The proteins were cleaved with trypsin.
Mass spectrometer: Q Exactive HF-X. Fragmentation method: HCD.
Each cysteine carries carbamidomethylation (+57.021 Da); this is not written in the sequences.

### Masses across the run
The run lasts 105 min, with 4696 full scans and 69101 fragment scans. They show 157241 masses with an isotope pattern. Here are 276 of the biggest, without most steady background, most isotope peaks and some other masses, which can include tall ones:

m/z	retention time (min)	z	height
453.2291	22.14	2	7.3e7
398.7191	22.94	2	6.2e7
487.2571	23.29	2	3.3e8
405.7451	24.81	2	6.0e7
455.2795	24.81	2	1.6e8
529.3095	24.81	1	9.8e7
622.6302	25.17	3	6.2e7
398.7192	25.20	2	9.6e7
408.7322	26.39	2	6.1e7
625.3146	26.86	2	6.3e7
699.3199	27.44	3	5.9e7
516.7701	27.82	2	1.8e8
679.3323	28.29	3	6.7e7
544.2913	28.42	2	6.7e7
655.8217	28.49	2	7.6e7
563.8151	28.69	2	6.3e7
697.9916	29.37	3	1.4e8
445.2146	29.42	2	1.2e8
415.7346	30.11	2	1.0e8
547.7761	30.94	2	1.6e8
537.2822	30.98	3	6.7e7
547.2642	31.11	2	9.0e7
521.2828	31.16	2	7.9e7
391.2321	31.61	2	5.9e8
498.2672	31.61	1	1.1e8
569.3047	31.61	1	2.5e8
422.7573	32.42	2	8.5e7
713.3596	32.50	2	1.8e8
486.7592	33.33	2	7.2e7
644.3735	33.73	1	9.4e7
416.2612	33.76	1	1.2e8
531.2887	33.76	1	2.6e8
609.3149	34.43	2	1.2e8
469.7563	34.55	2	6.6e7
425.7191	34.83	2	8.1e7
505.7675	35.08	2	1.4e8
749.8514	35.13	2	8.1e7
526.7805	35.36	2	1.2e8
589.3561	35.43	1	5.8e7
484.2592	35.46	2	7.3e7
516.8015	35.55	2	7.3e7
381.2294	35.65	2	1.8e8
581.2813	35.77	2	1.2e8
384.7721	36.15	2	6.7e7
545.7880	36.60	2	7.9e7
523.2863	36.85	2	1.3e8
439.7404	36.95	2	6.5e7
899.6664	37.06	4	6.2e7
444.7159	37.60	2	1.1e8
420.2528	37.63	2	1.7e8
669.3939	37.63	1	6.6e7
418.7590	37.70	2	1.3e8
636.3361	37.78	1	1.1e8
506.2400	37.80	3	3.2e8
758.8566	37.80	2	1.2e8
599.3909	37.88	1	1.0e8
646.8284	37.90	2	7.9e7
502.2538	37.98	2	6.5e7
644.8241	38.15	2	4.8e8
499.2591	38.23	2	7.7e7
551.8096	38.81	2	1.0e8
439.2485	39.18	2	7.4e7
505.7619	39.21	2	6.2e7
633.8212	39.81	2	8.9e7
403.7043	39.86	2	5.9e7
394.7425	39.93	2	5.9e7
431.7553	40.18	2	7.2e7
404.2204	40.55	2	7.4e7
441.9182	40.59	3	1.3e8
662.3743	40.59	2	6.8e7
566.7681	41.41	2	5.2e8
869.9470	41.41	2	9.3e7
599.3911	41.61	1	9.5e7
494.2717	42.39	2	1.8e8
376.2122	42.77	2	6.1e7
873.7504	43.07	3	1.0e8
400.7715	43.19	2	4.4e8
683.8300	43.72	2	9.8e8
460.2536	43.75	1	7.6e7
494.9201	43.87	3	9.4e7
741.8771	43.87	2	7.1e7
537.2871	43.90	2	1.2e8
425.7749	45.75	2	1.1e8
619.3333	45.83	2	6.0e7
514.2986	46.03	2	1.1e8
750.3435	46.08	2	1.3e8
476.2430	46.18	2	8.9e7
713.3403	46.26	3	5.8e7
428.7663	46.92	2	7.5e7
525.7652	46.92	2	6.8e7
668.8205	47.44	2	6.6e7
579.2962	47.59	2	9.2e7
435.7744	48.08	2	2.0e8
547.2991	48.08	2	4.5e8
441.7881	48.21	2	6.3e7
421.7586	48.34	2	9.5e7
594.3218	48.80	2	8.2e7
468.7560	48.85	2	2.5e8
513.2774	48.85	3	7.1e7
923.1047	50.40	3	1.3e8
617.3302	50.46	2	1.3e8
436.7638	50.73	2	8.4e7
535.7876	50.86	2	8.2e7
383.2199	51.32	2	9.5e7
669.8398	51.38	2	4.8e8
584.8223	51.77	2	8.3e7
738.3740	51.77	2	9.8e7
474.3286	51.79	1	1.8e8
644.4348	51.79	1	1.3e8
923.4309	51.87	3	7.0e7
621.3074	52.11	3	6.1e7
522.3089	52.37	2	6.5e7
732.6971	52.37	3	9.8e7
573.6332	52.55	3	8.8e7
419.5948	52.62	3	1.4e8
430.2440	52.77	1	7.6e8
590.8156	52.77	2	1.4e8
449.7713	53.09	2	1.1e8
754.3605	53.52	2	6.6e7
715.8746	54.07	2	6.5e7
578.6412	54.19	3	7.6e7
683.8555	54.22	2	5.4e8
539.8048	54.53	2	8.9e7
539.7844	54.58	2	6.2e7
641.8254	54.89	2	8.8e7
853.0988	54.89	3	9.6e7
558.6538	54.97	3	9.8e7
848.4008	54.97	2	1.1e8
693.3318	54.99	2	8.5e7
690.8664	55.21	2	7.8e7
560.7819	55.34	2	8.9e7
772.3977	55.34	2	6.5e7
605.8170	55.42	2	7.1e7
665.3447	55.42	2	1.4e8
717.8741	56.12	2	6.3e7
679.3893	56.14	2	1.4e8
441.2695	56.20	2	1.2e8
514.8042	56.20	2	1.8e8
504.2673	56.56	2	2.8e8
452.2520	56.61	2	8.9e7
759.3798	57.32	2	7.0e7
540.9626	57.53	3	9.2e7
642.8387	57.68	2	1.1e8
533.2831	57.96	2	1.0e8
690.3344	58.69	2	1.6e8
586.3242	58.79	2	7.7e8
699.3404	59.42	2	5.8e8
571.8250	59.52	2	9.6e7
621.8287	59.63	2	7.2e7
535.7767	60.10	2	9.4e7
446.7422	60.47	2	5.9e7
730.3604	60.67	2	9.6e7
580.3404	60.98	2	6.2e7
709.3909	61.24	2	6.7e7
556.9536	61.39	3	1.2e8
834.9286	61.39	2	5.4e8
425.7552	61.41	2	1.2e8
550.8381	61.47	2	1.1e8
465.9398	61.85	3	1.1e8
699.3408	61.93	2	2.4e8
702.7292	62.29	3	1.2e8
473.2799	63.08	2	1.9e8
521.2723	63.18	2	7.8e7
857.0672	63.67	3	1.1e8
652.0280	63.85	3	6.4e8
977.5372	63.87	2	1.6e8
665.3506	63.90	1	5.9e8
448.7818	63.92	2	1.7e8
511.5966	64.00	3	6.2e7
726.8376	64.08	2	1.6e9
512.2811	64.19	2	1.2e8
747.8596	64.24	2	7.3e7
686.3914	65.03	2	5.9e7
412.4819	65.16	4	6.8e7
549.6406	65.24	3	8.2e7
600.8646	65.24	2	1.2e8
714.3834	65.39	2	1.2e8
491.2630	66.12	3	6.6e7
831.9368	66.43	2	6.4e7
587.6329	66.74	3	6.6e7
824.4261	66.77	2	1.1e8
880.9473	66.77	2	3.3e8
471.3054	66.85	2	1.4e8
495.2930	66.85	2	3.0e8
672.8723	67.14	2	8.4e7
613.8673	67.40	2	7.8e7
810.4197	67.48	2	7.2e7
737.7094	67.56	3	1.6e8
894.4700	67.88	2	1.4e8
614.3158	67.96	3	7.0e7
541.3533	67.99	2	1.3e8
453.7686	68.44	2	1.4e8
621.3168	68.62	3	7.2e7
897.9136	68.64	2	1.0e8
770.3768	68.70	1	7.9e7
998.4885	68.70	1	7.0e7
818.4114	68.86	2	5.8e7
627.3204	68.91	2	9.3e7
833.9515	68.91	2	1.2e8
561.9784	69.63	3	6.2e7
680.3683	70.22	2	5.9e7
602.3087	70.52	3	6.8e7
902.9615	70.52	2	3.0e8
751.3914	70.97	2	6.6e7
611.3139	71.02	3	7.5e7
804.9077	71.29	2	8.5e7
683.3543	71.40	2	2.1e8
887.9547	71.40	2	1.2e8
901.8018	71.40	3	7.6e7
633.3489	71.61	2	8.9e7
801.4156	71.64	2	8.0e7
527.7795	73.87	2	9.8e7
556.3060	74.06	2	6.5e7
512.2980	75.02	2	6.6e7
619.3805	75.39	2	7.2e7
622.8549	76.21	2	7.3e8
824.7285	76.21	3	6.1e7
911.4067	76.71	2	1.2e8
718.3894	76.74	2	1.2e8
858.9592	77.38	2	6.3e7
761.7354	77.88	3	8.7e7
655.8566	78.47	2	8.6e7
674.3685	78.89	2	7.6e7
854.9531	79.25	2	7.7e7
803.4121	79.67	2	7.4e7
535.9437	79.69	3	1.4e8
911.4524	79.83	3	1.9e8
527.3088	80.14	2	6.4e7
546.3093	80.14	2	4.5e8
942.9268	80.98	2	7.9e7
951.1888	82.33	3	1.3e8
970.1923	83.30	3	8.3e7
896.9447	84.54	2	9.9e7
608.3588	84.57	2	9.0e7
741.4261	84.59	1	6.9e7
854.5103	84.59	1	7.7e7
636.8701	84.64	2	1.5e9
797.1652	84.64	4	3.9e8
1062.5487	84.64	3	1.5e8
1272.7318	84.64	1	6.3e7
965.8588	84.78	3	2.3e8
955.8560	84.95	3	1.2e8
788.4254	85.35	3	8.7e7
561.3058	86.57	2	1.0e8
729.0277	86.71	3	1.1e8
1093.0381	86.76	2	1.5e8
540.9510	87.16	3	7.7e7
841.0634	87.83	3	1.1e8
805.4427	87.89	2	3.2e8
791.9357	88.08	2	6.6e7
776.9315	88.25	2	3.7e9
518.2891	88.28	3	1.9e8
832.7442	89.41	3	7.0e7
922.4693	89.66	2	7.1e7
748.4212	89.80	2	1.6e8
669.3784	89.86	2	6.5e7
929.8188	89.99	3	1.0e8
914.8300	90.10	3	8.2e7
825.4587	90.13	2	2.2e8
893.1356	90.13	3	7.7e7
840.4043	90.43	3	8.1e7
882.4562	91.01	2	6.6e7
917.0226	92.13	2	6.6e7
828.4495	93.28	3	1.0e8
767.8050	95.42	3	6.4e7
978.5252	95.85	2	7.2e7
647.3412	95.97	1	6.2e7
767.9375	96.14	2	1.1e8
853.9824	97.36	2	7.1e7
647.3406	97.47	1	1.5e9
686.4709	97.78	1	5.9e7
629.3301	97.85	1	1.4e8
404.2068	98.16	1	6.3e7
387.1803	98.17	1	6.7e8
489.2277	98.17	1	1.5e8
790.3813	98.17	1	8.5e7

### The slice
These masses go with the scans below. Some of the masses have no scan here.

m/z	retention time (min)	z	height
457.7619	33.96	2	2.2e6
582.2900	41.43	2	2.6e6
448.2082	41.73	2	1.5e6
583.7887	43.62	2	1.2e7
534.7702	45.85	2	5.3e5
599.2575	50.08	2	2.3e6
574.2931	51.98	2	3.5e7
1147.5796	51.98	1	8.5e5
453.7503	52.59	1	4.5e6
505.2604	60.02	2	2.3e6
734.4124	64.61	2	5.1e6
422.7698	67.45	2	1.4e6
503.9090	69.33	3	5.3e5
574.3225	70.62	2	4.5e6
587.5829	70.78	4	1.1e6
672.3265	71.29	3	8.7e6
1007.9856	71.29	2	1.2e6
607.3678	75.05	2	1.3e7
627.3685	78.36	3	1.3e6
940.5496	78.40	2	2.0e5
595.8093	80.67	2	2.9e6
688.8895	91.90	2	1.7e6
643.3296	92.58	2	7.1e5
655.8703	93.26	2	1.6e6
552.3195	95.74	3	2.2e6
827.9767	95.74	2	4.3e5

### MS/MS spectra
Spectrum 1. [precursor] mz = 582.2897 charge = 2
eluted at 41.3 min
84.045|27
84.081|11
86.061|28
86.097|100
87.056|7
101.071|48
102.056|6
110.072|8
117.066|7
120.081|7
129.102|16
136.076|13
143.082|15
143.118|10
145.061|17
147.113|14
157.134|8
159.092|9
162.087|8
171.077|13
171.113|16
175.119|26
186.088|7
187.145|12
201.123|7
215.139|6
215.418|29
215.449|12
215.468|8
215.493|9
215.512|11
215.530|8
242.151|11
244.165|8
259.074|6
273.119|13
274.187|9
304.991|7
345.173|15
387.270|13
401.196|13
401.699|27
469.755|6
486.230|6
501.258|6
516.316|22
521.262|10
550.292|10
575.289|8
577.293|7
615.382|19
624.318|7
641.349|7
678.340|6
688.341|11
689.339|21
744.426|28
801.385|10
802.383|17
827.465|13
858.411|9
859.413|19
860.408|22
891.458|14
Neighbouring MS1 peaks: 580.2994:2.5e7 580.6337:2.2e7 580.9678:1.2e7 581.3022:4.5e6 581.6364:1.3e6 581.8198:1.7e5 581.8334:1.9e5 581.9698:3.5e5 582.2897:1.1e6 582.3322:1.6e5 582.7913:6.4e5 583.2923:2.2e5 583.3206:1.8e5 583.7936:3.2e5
Annotation:
mz,ion
175.119,y1
274.187,y2
387.270,y3
516.316,y4
615.382,y5
744.426,y6
891.458,y7
145.061,b2
273.119,b3
827.465,y7-CH4SO
501.258,y8-H2O++
117.066,a2
550.292,precursor-CH4SO++
84.045,imm(E-H2O)
86.097,imm(L/I)
101.071,imm(Q)
102.056,imm(E)
Putative peptide: SGQM(ox)EVELVR, 99%

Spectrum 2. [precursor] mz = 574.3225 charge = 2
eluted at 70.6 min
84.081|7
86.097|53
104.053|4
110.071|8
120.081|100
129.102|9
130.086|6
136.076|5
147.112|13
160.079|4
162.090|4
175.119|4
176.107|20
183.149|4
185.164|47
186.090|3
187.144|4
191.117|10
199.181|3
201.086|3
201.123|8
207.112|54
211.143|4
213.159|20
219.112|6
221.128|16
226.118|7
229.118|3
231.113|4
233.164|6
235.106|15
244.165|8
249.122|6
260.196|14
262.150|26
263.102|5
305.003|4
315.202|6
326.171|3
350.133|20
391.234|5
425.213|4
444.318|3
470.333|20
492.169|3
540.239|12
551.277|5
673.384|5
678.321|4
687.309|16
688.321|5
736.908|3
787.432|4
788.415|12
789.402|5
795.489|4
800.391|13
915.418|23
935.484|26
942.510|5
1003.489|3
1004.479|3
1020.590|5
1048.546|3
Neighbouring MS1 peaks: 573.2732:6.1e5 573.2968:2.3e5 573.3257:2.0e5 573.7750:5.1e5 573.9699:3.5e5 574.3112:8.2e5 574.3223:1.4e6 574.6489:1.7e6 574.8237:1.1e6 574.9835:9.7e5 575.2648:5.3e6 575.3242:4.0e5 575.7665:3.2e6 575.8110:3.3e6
Annotation: none
Putative peptide: no peptide assigned

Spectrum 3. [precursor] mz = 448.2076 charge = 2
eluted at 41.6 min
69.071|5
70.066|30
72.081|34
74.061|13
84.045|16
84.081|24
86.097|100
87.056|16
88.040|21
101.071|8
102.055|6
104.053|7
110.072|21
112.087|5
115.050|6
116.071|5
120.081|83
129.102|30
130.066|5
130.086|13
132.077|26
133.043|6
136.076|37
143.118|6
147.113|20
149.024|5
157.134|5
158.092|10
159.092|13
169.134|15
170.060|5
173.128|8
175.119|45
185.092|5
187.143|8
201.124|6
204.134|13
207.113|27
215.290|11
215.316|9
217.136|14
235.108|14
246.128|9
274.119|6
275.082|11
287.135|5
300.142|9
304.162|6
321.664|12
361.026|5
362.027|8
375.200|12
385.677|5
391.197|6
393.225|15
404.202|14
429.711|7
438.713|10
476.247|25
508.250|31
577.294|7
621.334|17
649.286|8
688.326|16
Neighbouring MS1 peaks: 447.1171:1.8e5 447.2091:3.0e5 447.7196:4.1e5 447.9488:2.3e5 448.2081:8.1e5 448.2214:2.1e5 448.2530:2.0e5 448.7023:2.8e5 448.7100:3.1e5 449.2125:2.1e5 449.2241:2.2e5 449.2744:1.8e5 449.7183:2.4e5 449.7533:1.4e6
Annotation:
mz,ion
175.119,y1
393.225,y3
508.250,y4
621.334,y5
275.082,b2
158.092,y1-NH3
87.056,a1
86.097,imm(L/I)
88.040,imm(D)
112.087,imm(R-NH3)
120.081,imm(F)
133.043,imm(C(cam))
Putative peptide: NCIDAFR, 95%

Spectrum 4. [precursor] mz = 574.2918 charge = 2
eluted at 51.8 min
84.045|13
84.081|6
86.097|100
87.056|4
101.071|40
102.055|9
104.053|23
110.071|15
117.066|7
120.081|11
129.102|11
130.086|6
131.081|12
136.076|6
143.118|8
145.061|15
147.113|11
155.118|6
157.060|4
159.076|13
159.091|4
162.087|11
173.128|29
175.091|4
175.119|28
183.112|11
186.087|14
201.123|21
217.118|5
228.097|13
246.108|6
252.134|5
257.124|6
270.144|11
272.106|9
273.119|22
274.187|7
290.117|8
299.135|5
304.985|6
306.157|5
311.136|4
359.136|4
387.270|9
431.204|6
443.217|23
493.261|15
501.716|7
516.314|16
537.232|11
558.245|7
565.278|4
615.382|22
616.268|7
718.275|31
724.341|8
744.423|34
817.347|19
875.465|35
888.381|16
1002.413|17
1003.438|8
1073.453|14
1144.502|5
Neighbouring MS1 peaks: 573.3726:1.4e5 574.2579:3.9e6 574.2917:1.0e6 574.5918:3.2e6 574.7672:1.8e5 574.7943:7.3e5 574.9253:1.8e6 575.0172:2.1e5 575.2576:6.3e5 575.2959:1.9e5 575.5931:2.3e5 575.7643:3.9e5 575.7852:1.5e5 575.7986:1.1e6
Against scan 1, the neutral mass is about 16.00 Da lighter. Recurring here: that scan's b2, b3, y1, y2, y3, y4, y5 and y6. Shifted by that mass: that scan's y7 to 875.465.
Annotation:
mz,ion
175.119,y1
274.187,y2
387.270,y3
516.314,y4
615.382,y5
744.423,y6
875.465,y7
145.061,b2
273.119,b3
493.261,y8-H2O++
117.066,a2
84.045,imm(E-H2O)
86.097,imm(L/I)
101.071,imm(Q)
102.055,imm(E)
104.053,imm(M)
Putative peptide: SGQMEVELVR, 99%

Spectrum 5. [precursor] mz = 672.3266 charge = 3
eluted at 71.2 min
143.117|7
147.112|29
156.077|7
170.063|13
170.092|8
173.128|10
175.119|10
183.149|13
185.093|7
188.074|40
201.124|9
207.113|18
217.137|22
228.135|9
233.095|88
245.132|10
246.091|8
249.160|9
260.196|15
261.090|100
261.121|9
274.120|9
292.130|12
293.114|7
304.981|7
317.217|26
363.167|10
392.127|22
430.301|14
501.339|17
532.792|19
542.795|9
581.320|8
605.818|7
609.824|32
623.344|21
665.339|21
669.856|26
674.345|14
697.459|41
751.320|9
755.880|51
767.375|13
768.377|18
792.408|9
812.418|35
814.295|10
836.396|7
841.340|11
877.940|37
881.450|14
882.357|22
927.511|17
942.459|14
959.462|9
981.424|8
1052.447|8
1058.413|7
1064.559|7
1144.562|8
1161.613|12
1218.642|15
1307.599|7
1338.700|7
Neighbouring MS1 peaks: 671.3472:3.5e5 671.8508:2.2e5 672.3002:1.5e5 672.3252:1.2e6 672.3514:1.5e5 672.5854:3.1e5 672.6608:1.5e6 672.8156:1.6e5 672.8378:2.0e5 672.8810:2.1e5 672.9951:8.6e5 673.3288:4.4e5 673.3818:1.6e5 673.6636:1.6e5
Annotation:
mz,ion
147.112,y1
260.196,y2
317.217,y3
430.301,y4
501.339,y5
697.459,y7
927.511,y9
1064.559,y10
532.792,y10++
1161.613,y11
581.320,y11++
1218.642,y12
609.824,y12++
674.345,y13++
755.880,y14++
812.418,y15++
877.940,y16++
942.459,y17++
261.090,b2
392.127,b3
665.339,y13-H2O++
233.095,a2
217.137,int(ML-CO)
245.132,int(ML)
293.114,int(YE)
Putative peptide: MEMLYEGPHDDPVALGIK, 99%

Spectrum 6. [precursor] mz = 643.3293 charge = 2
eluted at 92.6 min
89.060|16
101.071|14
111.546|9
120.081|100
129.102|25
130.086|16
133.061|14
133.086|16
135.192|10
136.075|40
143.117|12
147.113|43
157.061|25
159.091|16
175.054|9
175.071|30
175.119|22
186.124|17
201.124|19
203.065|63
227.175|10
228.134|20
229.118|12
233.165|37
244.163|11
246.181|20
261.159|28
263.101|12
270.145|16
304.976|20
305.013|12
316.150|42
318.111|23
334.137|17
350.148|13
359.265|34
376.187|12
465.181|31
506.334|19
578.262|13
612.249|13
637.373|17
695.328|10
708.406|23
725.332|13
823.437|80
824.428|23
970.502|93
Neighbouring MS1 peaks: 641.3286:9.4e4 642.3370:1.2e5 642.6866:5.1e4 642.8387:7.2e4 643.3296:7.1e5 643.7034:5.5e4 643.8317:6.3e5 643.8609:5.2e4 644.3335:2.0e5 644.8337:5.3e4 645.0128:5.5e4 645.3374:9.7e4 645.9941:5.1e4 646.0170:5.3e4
Annotation:
mz,ion
147.113,y1
246.181,y2
359.265,y3
506.334,y4
637.373,y5
708.406,y6
823.437,y7
970.502,y8
203.065,b2
316.150,b3
129.102,y1-H2O
130.086,y1-NH3
175.071,a2
201.124,int(DI-CO)
229.118,int(DI)
233.165,int(IF-CO)
261.159,int(IF)
263.101,int(FD)
318.111,int(DAM)
334.137,int(FDA)
376.187,int(DIF)
465.181,int(FDAM)
120.081,imm(F)
Putative peptide: SDIFDAMFLVK, 99%

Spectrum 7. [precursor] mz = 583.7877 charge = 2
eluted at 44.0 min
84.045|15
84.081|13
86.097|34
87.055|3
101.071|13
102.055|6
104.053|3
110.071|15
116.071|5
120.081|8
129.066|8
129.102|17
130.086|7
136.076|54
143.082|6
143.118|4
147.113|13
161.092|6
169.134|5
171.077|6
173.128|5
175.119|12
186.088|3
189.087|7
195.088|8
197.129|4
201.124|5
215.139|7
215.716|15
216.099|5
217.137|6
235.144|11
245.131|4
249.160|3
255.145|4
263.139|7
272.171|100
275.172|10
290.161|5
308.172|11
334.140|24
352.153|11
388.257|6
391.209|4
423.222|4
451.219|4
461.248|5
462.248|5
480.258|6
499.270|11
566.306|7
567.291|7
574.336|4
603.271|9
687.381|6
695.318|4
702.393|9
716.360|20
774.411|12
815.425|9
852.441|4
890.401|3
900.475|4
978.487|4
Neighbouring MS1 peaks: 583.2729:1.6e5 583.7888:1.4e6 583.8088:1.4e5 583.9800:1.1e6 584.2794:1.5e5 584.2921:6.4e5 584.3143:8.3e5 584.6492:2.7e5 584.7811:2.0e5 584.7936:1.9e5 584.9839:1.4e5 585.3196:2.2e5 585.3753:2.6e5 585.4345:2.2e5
Annotation:
mz,ion
175.119,y1
272.171,y2
603.271,y5
716.360,y6
815.425,y7
978.487,y8
189.087,b2
352.153,b3
451.219,b4
255.145,y2-NH3
171.077,b2-H2O
334.140,b3-H2O
161.092,a2
423.222,a4
197.129,int(LT-H2O)
215.139,int(LT)
235.144,int(YV-CO)
263.139,int(YV)
86.097,imm(L/I)
136.076,imm(Y)
Putative peptide: STYVLTDDPR, 99%

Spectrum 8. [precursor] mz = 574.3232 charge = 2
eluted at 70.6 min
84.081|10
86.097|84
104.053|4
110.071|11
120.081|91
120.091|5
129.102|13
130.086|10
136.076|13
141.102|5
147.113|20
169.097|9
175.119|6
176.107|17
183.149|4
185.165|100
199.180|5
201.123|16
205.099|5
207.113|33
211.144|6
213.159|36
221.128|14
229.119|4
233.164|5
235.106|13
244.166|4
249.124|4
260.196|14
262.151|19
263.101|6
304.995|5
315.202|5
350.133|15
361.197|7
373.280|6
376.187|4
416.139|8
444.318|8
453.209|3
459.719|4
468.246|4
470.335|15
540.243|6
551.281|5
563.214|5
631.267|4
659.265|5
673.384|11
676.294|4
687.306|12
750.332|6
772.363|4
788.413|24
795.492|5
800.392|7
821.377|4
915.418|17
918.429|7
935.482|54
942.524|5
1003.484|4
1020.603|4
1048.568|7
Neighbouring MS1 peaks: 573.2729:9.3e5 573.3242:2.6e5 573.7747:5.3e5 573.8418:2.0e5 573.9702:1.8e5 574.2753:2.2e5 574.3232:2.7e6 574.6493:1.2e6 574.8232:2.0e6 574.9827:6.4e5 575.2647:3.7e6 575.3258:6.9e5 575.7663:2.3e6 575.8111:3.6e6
Annotation: none
Putative peptide: no confident match

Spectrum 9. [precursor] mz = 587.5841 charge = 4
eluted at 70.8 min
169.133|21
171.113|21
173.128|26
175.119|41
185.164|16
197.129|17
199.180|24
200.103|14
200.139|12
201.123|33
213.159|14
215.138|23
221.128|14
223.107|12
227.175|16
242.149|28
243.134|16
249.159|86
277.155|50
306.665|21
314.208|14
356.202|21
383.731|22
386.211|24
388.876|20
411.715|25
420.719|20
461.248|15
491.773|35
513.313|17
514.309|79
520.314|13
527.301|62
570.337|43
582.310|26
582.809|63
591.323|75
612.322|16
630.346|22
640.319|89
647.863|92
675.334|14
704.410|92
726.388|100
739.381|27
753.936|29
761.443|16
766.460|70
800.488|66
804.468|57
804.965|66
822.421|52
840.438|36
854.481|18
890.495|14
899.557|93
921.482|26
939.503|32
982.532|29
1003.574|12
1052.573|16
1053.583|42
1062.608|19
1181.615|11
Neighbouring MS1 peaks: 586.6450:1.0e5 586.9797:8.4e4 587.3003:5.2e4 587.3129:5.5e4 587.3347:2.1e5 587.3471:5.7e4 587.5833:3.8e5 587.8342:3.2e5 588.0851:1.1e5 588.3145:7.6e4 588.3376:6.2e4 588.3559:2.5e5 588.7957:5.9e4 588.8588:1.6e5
Annotation:
mz,ion
175.119,y1
386.211,y3
514.309,y4
726.388,y6
854.481,y7
982.532,y9
491.773,y9++
1053.583,y10
527.301,y10++
591.323,y11++
647.863,y12++
704.410,y13++
753.936,y14++
804.468,y15++
640.319,b6
739.381,b7
840.438,b8
420.719,b8++
939.503,b9
1052.573,b10
582.310,y11-H2O++
582.809,y11-NH3++
1062.608,y20-H2O++
822.421,b8-H2O
411.715,b8-H2O++
921.482,b9-H2O
461.248,b9-H2O++
612.322,a6
173.128,int(VT-CO)
185.164,int(IV-CO)
199.180,int(LL-CO)
200.103,int(QA)
200.139,int(AK)
201.123,int(VT)
213.159,int(IV)
227.175,int(LL)
242.149,int(LQ)
314.208,int(IVT)
804.965,y15++ iso1
Putative peptide: FGHANIVTVLLQAGAKPDKPNR isolated at M+1, 99%

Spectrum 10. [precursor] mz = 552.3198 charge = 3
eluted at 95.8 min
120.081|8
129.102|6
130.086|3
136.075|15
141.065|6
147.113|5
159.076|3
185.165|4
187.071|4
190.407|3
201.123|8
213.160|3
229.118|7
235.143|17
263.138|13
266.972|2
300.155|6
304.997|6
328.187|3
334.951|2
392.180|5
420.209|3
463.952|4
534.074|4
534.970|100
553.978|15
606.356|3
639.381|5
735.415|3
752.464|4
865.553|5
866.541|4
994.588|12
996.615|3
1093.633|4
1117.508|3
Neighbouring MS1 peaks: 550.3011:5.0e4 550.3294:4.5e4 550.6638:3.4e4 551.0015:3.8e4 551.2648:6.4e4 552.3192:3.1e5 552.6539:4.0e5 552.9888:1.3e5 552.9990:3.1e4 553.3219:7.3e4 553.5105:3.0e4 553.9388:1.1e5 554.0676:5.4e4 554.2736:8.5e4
Annotation:
mz,ion
147.113,y1
639.381,y5
752.464,y6
865.553,y7
994.588,y8
187.071,b2
300.155,b3
129.102,y1-H2O
130.086,y1-NH3
159.076,a2
328.187,int(DIV)
392.180,int(YVE)
136.075,imm(Y)
Putative peptide: ADIVYVEIIEHLLK, 99%

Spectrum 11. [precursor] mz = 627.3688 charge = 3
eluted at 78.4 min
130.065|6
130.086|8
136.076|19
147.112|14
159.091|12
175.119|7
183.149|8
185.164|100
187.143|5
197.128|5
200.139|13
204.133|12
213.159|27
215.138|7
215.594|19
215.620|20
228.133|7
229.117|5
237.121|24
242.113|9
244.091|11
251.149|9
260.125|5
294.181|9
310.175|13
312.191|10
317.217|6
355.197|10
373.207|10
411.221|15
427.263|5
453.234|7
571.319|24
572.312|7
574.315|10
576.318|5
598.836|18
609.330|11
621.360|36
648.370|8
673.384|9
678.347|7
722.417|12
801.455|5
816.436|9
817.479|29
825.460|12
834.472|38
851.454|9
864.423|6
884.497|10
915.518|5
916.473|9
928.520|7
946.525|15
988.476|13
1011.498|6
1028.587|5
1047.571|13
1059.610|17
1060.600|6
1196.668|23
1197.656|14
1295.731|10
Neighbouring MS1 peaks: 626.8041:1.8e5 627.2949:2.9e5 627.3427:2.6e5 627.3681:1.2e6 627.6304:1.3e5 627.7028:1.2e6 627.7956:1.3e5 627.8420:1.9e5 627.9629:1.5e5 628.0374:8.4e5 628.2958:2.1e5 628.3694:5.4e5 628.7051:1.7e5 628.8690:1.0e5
Annotation:
mz,ion
147.112,y1
310.175,y2
411.221,y3
621.360,y5
817.479,y7
946.525,y8
1059.610,y9
1196.668,y10
598.836,y10++
1295.731,y11
648.370,y11++
834.472,y15++
213.159,b2
130.086,y1-NH3
928.520,y8-H2O
825.460,y15-H2O++
185.164,a2
187.143,int(TI-CO)
197.128,int(PV)
215.138,int(TI)
242.113,int(GTT-H2O)
251.149,int(HL)
260.125,int(GTT)
294.181,int(PVP)
312.191,int(PLT)
373.207,int(GTTI)
136.076,imm(Y)
Putative peptide: LVGTTIVHLEPVPLTYK, 99%

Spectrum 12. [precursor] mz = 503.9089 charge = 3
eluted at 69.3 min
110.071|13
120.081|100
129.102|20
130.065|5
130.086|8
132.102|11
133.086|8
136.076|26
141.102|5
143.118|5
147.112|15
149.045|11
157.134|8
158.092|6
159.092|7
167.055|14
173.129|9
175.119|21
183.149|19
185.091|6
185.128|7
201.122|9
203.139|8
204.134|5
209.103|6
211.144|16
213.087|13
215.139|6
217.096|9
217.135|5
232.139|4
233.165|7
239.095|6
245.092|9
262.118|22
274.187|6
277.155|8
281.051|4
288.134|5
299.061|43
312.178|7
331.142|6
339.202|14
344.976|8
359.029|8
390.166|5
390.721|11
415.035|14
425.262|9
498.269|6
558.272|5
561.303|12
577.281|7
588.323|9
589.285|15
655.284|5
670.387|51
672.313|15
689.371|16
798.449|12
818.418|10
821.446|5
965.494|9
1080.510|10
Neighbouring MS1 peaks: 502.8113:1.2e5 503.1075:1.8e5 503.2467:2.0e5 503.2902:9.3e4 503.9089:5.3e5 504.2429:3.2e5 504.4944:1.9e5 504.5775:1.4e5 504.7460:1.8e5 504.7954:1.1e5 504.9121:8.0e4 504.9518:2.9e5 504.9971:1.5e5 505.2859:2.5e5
Annotation:
mz,ion
175.119,y1
312.178,y2
425.262,y3
588.323,y4
689.371,y5
818.418,y6
965.494,y7
1080.510,y8
589.285,y9++
262.118,b2
158.092,y1-NH3
245.092,b2-NH3
110.071,imm(H)
120.081,imm(F)
136.076,imm(Y)
Putative peptide: FNAPDFETYLHR, 99%

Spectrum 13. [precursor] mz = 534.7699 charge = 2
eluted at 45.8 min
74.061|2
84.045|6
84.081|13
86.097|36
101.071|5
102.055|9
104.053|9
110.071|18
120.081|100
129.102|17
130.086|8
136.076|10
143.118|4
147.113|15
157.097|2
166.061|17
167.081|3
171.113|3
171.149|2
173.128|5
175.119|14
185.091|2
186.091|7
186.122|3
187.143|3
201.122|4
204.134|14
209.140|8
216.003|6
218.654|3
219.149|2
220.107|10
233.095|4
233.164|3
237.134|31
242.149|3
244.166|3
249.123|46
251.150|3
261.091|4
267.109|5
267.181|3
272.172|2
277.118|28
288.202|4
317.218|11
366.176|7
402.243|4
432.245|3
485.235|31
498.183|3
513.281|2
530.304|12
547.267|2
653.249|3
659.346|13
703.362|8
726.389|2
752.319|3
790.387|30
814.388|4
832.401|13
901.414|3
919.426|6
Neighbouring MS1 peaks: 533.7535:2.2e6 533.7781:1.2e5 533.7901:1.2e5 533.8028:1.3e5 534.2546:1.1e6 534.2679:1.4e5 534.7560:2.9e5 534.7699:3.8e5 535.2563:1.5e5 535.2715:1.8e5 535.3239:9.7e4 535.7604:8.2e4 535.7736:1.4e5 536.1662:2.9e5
Annotation:
mz,ion
147.113,y1
204.134,y2
317.218,y3
432.245,y4
547.267,y5
703.362,y7
832.401,y8
485.235,y9++
237.134,b2
366.176,b3
752.319,b7
129.102,y1-H2O
130.086,y1-NH3
186.122,y2-H2O
814.388,y8-H2O
209.140,a2
84.045,imm(E-H2O)
84.081,imm(K-NH3)
86.097,imm(L/I)
102.055,imm(E)
110.071,imm(H)
Putative peptide: VHEGVDDLGK, 99%

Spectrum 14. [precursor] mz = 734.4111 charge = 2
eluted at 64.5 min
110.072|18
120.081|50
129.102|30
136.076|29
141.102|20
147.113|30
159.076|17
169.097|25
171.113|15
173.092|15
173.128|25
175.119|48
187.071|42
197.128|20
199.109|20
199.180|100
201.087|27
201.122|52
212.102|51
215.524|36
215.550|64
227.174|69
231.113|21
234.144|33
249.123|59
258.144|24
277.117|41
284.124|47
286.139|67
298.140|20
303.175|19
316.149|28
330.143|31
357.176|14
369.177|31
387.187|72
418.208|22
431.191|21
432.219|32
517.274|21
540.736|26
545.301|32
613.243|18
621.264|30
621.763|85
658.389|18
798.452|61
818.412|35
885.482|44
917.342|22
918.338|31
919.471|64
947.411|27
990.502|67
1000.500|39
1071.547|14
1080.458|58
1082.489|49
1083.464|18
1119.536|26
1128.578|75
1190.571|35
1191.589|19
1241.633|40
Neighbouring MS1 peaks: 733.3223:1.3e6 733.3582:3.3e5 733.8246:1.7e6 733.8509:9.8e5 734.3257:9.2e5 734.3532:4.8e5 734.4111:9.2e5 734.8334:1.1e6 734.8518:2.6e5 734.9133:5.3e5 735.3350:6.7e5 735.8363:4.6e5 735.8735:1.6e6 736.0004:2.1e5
Annotation:
mz,ion
175.119,y1
418.208,y3
517.274,y4
798.452,y7
885.482,y8
1000.500,y9
1071.547,y10
1128.578,y11
1241.633,y12
227.174,b2
199.180,a2
357.176,int(LGAD)
Putative peptide: LILGADSPAIVENR, 99%

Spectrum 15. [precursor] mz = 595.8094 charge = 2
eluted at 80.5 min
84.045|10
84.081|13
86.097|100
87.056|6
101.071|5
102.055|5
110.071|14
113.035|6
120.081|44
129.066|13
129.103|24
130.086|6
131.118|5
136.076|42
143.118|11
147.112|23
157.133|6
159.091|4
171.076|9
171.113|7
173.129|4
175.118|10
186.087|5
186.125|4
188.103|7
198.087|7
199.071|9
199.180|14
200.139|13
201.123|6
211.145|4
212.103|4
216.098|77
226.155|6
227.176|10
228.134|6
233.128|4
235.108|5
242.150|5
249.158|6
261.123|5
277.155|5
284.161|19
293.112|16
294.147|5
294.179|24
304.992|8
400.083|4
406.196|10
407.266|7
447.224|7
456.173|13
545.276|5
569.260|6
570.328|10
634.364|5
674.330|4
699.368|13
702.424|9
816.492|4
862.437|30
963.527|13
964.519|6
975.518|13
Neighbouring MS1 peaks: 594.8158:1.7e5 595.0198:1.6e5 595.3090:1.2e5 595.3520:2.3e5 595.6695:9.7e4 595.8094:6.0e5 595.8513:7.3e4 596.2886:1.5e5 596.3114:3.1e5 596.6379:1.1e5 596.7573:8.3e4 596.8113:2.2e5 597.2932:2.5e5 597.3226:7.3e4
Annotation:
mz,ion
147.112,y1
294.179,y2
407.266,y3
570.328,y4
699.368,y5
862.437,y6
975.518,y7
545.276,y8++
216.098,b2
129.103,y1-H2O
130.086,y1-NH3
277.155,y2-NH3
198.087,b2-H2O
199.071,b2-NH3
188.103,a2
200.139,int(NI-CO)
228.134,int(NI)
293.112,int(YE)
406.196,int(IYE)
456.173,int(YEY)
569.260,int(IYEY)
84.045,imm(E-H2O)
84.081,imm(K-NH3)
86.097,imm(L/I)
87.056,imm(N)
102.055,imm(E)
120.081,imm(F)
136.076,imm(Y)
Putative peptide: TNIYEYLFK, 99%

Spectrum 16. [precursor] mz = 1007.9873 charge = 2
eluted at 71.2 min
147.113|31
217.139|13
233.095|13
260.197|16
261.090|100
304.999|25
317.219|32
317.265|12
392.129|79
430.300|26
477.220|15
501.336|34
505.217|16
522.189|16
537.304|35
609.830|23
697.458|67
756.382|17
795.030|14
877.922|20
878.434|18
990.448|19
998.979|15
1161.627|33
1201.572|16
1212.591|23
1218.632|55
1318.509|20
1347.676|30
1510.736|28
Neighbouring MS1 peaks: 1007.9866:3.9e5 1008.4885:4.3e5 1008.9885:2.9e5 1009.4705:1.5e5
The same neutral mass as scan 5, in a different charge state and at about the same time. Shared peaks include that scan's y2, y3, y4, y5, y7, y11, y12 and y12++.
Annotation:
mz,ion
147.113,y1
260.197,y2
317.219,y3
430.300,y4
501.336,y5
697.458,y7
1161.627,y11
1218.632,y12
609.830,y12++
1347.676,y13
1510.736,y14
261.090,b2
392.129,b3
505.217,b4
1318.509,b11
233.095,a2
477.220,a4
998.979,precursor-H2O++
Putative peptide: MEMLYEGPHDDPVALGIK, 99%

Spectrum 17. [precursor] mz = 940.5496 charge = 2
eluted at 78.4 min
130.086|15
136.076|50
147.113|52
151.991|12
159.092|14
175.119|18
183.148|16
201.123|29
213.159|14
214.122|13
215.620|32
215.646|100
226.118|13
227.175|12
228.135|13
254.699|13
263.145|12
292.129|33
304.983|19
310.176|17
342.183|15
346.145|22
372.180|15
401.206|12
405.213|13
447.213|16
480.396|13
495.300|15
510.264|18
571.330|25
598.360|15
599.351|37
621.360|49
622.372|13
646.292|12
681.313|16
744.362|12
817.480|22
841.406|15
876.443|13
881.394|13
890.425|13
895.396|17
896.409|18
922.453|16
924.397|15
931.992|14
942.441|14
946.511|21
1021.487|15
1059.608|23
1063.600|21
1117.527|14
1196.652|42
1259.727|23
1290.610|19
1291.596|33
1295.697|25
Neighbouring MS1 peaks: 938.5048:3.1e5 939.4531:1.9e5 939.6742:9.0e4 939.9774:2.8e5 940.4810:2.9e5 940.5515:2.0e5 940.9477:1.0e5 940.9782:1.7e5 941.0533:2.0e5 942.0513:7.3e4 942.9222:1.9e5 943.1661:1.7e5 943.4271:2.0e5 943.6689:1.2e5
Same neutral mass as scan 11, at another charge and at about the same time. The peaks in common include that scan's b2, y1, y2, y5, y7, y8, y9 and y10.
Annotation:
mz,ion
147.113,y1
310.176,y2
621.360,y5
817.480,y7
946.511,y8
1059.608,y9
1196.652,y10
213.159,b2
1063.600,b10
1259.727,b12
130.086,y1-NH3
136.076,imm(Y)
Putative peptide: LVGTTIVHLEPVPLTYK, 99%

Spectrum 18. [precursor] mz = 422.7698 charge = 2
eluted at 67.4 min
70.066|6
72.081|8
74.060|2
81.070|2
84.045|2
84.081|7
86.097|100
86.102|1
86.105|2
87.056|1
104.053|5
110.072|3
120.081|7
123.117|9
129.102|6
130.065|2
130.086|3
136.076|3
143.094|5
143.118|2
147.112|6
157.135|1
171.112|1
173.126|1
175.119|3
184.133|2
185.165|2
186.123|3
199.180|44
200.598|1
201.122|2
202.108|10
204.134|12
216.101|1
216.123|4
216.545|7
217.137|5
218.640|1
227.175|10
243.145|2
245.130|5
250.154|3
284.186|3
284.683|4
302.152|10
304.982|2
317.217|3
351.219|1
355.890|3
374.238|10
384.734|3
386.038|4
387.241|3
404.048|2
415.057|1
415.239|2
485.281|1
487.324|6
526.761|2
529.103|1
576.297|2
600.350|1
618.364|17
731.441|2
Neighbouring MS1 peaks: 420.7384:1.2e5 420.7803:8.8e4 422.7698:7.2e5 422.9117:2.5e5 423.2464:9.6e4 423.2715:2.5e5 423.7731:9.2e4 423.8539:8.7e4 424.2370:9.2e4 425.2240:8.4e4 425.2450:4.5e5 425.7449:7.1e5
Annotation:
mz,ion
147.112,y1
204.134,y2
317.217,y3
374.238,y4
487.324,y5
618.364,y6
731.441,y7
227.175,b2
129.102,y1-H2O
130.086,y1-NH3
186.123,y2-H2O
199.180,a2
143.118,int(LG-CO)
171.112,int(LG)
217.137,int(IM-CO)
245.130,int(IM)
302.152,int(MLG)
415.239,int(IMLG)
84.081,imm(K-NH3)
86.097,imm(L/I)
104.053,imm(M)
Putative peptide: LIMLGIGK, 99%

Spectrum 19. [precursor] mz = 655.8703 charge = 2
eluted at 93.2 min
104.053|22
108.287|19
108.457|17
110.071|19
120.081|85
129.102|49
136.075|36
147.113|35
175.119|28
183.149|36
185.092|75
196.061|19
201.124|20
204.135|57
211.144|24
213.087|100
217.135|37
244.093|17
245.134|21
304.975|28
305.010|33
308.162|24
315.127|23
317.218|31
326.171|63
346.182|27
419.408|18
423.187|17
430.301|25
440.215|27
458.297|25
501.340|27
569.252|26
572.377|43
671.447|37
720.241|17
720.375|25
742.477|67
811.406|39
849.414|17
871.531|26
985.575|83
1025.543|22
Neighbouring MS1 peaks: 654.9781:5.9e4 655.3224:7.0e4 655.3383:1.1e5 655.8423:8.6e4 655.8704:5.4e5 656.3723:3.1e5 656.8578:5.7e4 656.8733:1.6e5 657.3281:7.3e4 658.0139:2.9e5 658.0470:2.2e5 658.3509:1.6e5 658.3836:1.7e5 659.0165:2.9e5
Annotation:
mz,ion
147.113,y1
204.135,y2
317.218,y3
430.301,y4
501.340,y5
572.377,y6
671.447,y7
742.477,y8
871.531,y9
985.575,y10
213.087,b2
326.171,b3
440.215,b4
569.252,b5
129.102,y1-H2O
308.162,b3-H2O
423.187,b4-NH3
185.092,a2
183.149,int(PI-CO)
211.144,int(PI)
244.093,int(NE)
Putative peptide: DPINEAVAALLGK, 99%

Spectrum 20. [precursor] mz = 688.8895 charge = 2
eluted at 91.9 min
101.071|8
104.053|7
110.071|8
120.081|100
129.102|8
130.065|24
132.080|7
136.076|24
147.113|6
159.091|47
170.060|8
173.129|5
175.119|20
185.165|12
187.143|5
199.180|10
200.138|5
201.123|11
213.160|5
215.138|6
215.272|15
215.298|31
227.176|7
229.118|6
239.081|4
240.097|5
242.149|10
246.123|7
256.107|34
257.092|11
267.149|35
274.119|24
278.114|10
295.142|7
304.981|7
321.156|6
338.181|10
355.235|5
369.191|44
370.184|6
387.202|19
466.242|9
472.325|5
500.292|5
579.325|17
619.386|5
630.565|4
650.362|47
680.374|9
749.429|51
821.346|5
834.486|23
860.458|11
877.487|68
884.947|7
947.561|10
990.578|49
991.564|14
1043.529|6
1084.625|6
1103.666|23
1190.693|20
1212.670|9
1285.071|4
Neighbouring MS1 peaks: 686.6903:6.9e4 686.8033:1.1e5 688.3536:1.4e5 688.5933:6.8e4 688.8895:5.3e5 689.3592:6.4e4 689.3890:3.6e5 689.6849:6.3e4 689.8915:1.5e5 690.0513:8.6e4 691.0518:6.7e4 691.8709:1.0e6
Annotation:
mz,ion
175.119,y1
338.181,y2
466.242,y3
579.325,y4
650.362,y5
749.429,y6
877.487,y7
990.578,y8
1103.666,y9
1190.693,y10
274.119,b2
387.202,b3
500.292,b4
321.156,y2-NH3
860.458,y7-NH3
256.107,b2-H2O
369.191,b3-H2O
246.123,a2
680.374,precursor-NH3++
173.129,int(SL-CO)
199.180,int(LL-CO)
201.123,int(SL)
227.176,int(LL)
242.149,int(LQ)
355.235,int(LLQ)
101.071,imm(Q)
136.076,imm(Y)
159.091,imm(W)
Putative peptide: WSLLQVALQYR, 99%

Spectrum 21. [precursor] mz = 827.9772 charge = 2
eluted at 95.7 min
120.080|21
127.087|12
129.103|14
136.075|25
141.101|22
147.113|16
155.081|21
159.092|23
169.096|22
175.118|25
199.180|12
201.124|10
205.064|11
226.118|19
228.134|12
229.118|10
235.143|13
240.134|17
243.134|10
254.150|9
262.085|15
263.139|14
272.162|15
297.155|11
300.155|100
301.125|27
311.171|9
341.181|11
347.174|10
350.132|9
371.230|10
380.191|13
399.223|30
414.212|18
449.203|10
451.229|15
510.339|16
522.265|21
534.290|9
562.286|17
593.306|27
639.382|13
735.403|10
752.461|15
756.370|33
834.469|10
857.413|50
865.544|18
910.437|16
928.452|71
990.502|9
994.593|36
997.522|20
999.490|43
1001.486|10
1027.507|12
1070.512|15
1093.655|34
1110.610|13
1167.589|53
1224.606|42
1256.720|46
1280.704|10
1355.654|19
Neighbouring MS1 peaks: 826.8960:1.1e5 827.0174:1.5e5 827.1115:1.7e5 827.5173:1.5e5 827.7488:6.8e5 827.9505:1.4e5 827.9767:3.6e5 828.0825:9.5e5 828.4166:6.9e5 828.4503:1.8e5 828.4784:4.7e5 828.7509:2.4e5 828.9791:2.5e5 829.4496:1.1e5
Same neutral mass as scan 10, at another charge and at about the same time. Recurring here: that scan's b3, y1, y5, y6, y7 and y8.
Annotation:
mz,ion
147.113,y1
510.339,y4
639.382,y5
752.461,y6
865.544,y7
994.593,y8
1093.655,y9
1256.720,y10
300.155,b3
399.223,b4
562.286,b5
129.103,y1-H2O
272.162,a3
371.230,a4
534.290,a5
380.191,int(IEH)
136.075,imm(Y)
Putative peptide: ADIVYVEIIEHLLK, 99%

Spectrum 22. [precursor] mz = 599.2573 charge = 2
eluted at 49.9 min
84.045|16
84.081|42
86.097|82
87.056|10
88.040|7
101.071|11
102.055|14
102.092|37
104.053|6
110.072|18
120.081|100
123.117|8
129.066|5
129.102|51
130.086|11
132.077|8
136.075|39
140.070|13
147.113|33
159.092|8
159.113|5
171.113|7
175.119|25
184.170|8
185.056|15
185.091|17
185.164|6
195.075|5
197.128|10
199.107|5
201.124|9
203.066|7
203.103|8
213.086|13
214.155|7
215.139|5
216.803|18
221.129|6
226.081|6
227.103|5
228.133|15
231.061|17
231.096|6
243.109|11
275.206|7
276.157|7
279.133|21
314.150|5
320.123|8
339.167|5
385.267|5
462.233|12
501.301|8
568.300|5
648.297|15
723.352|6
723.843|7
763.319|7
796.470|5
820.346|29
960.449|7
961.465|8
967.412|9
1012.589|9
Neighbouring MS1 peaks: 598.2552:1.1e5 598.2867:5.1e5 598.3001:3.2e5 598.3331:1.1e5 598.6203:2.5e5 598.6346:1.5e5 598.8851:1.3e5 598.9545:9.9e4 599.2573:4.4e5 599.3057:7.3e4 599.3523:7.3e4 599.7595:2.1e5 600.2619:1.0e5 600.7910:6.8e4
Annotation:
mz,ion
147.113,y1
276.157,y2
462.233,y3
648.297,y5
763.319,y6
820.346,y7
967.412,y8
231.096,b2
129.102,y1-H2O
130.086,y1-NH3
213.086,b2-H2O
102.055,a1
203.103,a2
320.123,int(FGD)
84.045,imm(E-H2O)
84.081,imm(K-NH3)
88.040,imm(D)
120.081,imm(F)
159.092,imm(W)
Putative peptide: ETFGDADWEK, 99%

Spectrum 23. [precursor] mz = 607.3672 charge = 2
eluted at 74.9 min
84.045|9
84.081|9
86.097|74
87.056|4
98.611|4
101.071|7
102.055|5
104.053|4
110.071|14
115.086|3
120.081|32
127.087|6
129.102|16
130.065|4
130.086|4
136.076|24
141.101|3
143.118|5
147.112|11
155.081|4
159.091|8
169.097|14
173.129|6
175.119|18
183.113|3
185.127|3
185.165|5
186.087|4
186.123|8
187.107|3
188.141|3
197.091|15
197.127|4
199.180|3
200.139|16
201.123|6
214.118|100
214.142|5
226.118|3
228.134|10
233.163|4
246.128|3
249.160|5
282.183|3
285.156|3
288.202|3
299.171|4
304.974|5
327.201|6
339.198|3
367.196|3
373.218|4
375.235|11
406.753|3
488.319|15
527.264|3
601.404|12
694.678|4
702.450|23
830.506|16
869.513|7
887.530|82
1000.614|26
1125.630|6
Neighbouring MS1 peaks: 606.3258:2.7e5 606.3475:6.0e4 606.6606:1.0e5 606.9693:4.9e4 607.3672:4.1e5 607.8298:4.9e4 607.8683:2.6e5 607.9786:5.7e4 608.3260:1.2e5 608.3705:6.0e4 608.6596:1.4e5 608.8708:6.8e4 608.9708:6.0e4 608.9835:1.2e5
Annotation:
mz,ion
175.119,y1
288.202,y2
375.235,y3
488.319,y4
601.404,y5
702.450,y6
830.506,y7
887.530,y8
1000.614,y9
214.118,b2
327.201,b3
406.753,y7-H2O++
869.513,y8-H2O
197.091,b2-NH3
367.196,b4-NH3
186.123,a2
173.129,int(LS-CO)
183.113,int(LS-H2O)
186.087,int(GQ)
200.139,int(NI-CO)
201.123,int(LS)
228.134,int(NI)
285.156,int(NIG)
299.171,int(IGQ)
84.045,imm(Q-NH3)
86.097,imm(L/I)
87.056,imm(N)
101.071,imm(Q)
Putative peptide: VNIGQTILSIR, 99%

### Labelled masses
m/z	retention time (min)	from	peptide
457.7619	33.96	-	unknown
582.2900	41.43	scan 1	SGQM(ox)EVELVR
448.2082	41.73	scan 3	NCIDAFR
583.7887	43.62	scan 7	STYVLTDDPR
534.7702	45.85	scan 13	VHEGVDDLGK
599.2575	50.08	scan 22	ETFGDADWEK
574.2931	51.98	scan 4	SGQMEVELVR
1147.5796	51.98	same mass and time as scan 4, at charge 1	SGQMEVELVR
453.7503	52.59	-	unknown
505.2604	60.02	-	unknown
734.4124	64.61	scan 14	LILGADSPAIVENR
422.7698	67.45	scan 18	LIMLGIGK
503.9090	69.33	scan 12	FNAPDFETYLHR
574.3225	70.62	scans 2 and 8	unknown
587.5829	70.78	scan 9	FGHANIVTVLLQAGAKPDKPNR isolated at M+1
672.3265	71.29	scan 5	MEMLYEGPHDDPVALGIK
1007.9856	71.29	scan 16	MEMLYEGPHDDPVALGIK
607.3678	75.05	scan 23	VNIGQTILSIR
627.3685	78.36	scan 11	LVGTTIVHLEPVPLTYK
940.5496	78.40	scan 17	LVGTTIVHLEPVPLTYK
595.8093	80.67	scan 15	TNIYEYLFK
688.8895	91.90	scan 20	WSLLQVALQYR
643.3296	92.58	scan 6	SDIFDAMFLVK
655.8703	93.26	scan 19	DPINEAVAALLGK
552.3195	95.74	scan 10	ADIVYVEIIEHLLK
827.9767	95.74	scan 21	ADIVYVEIIEHLLK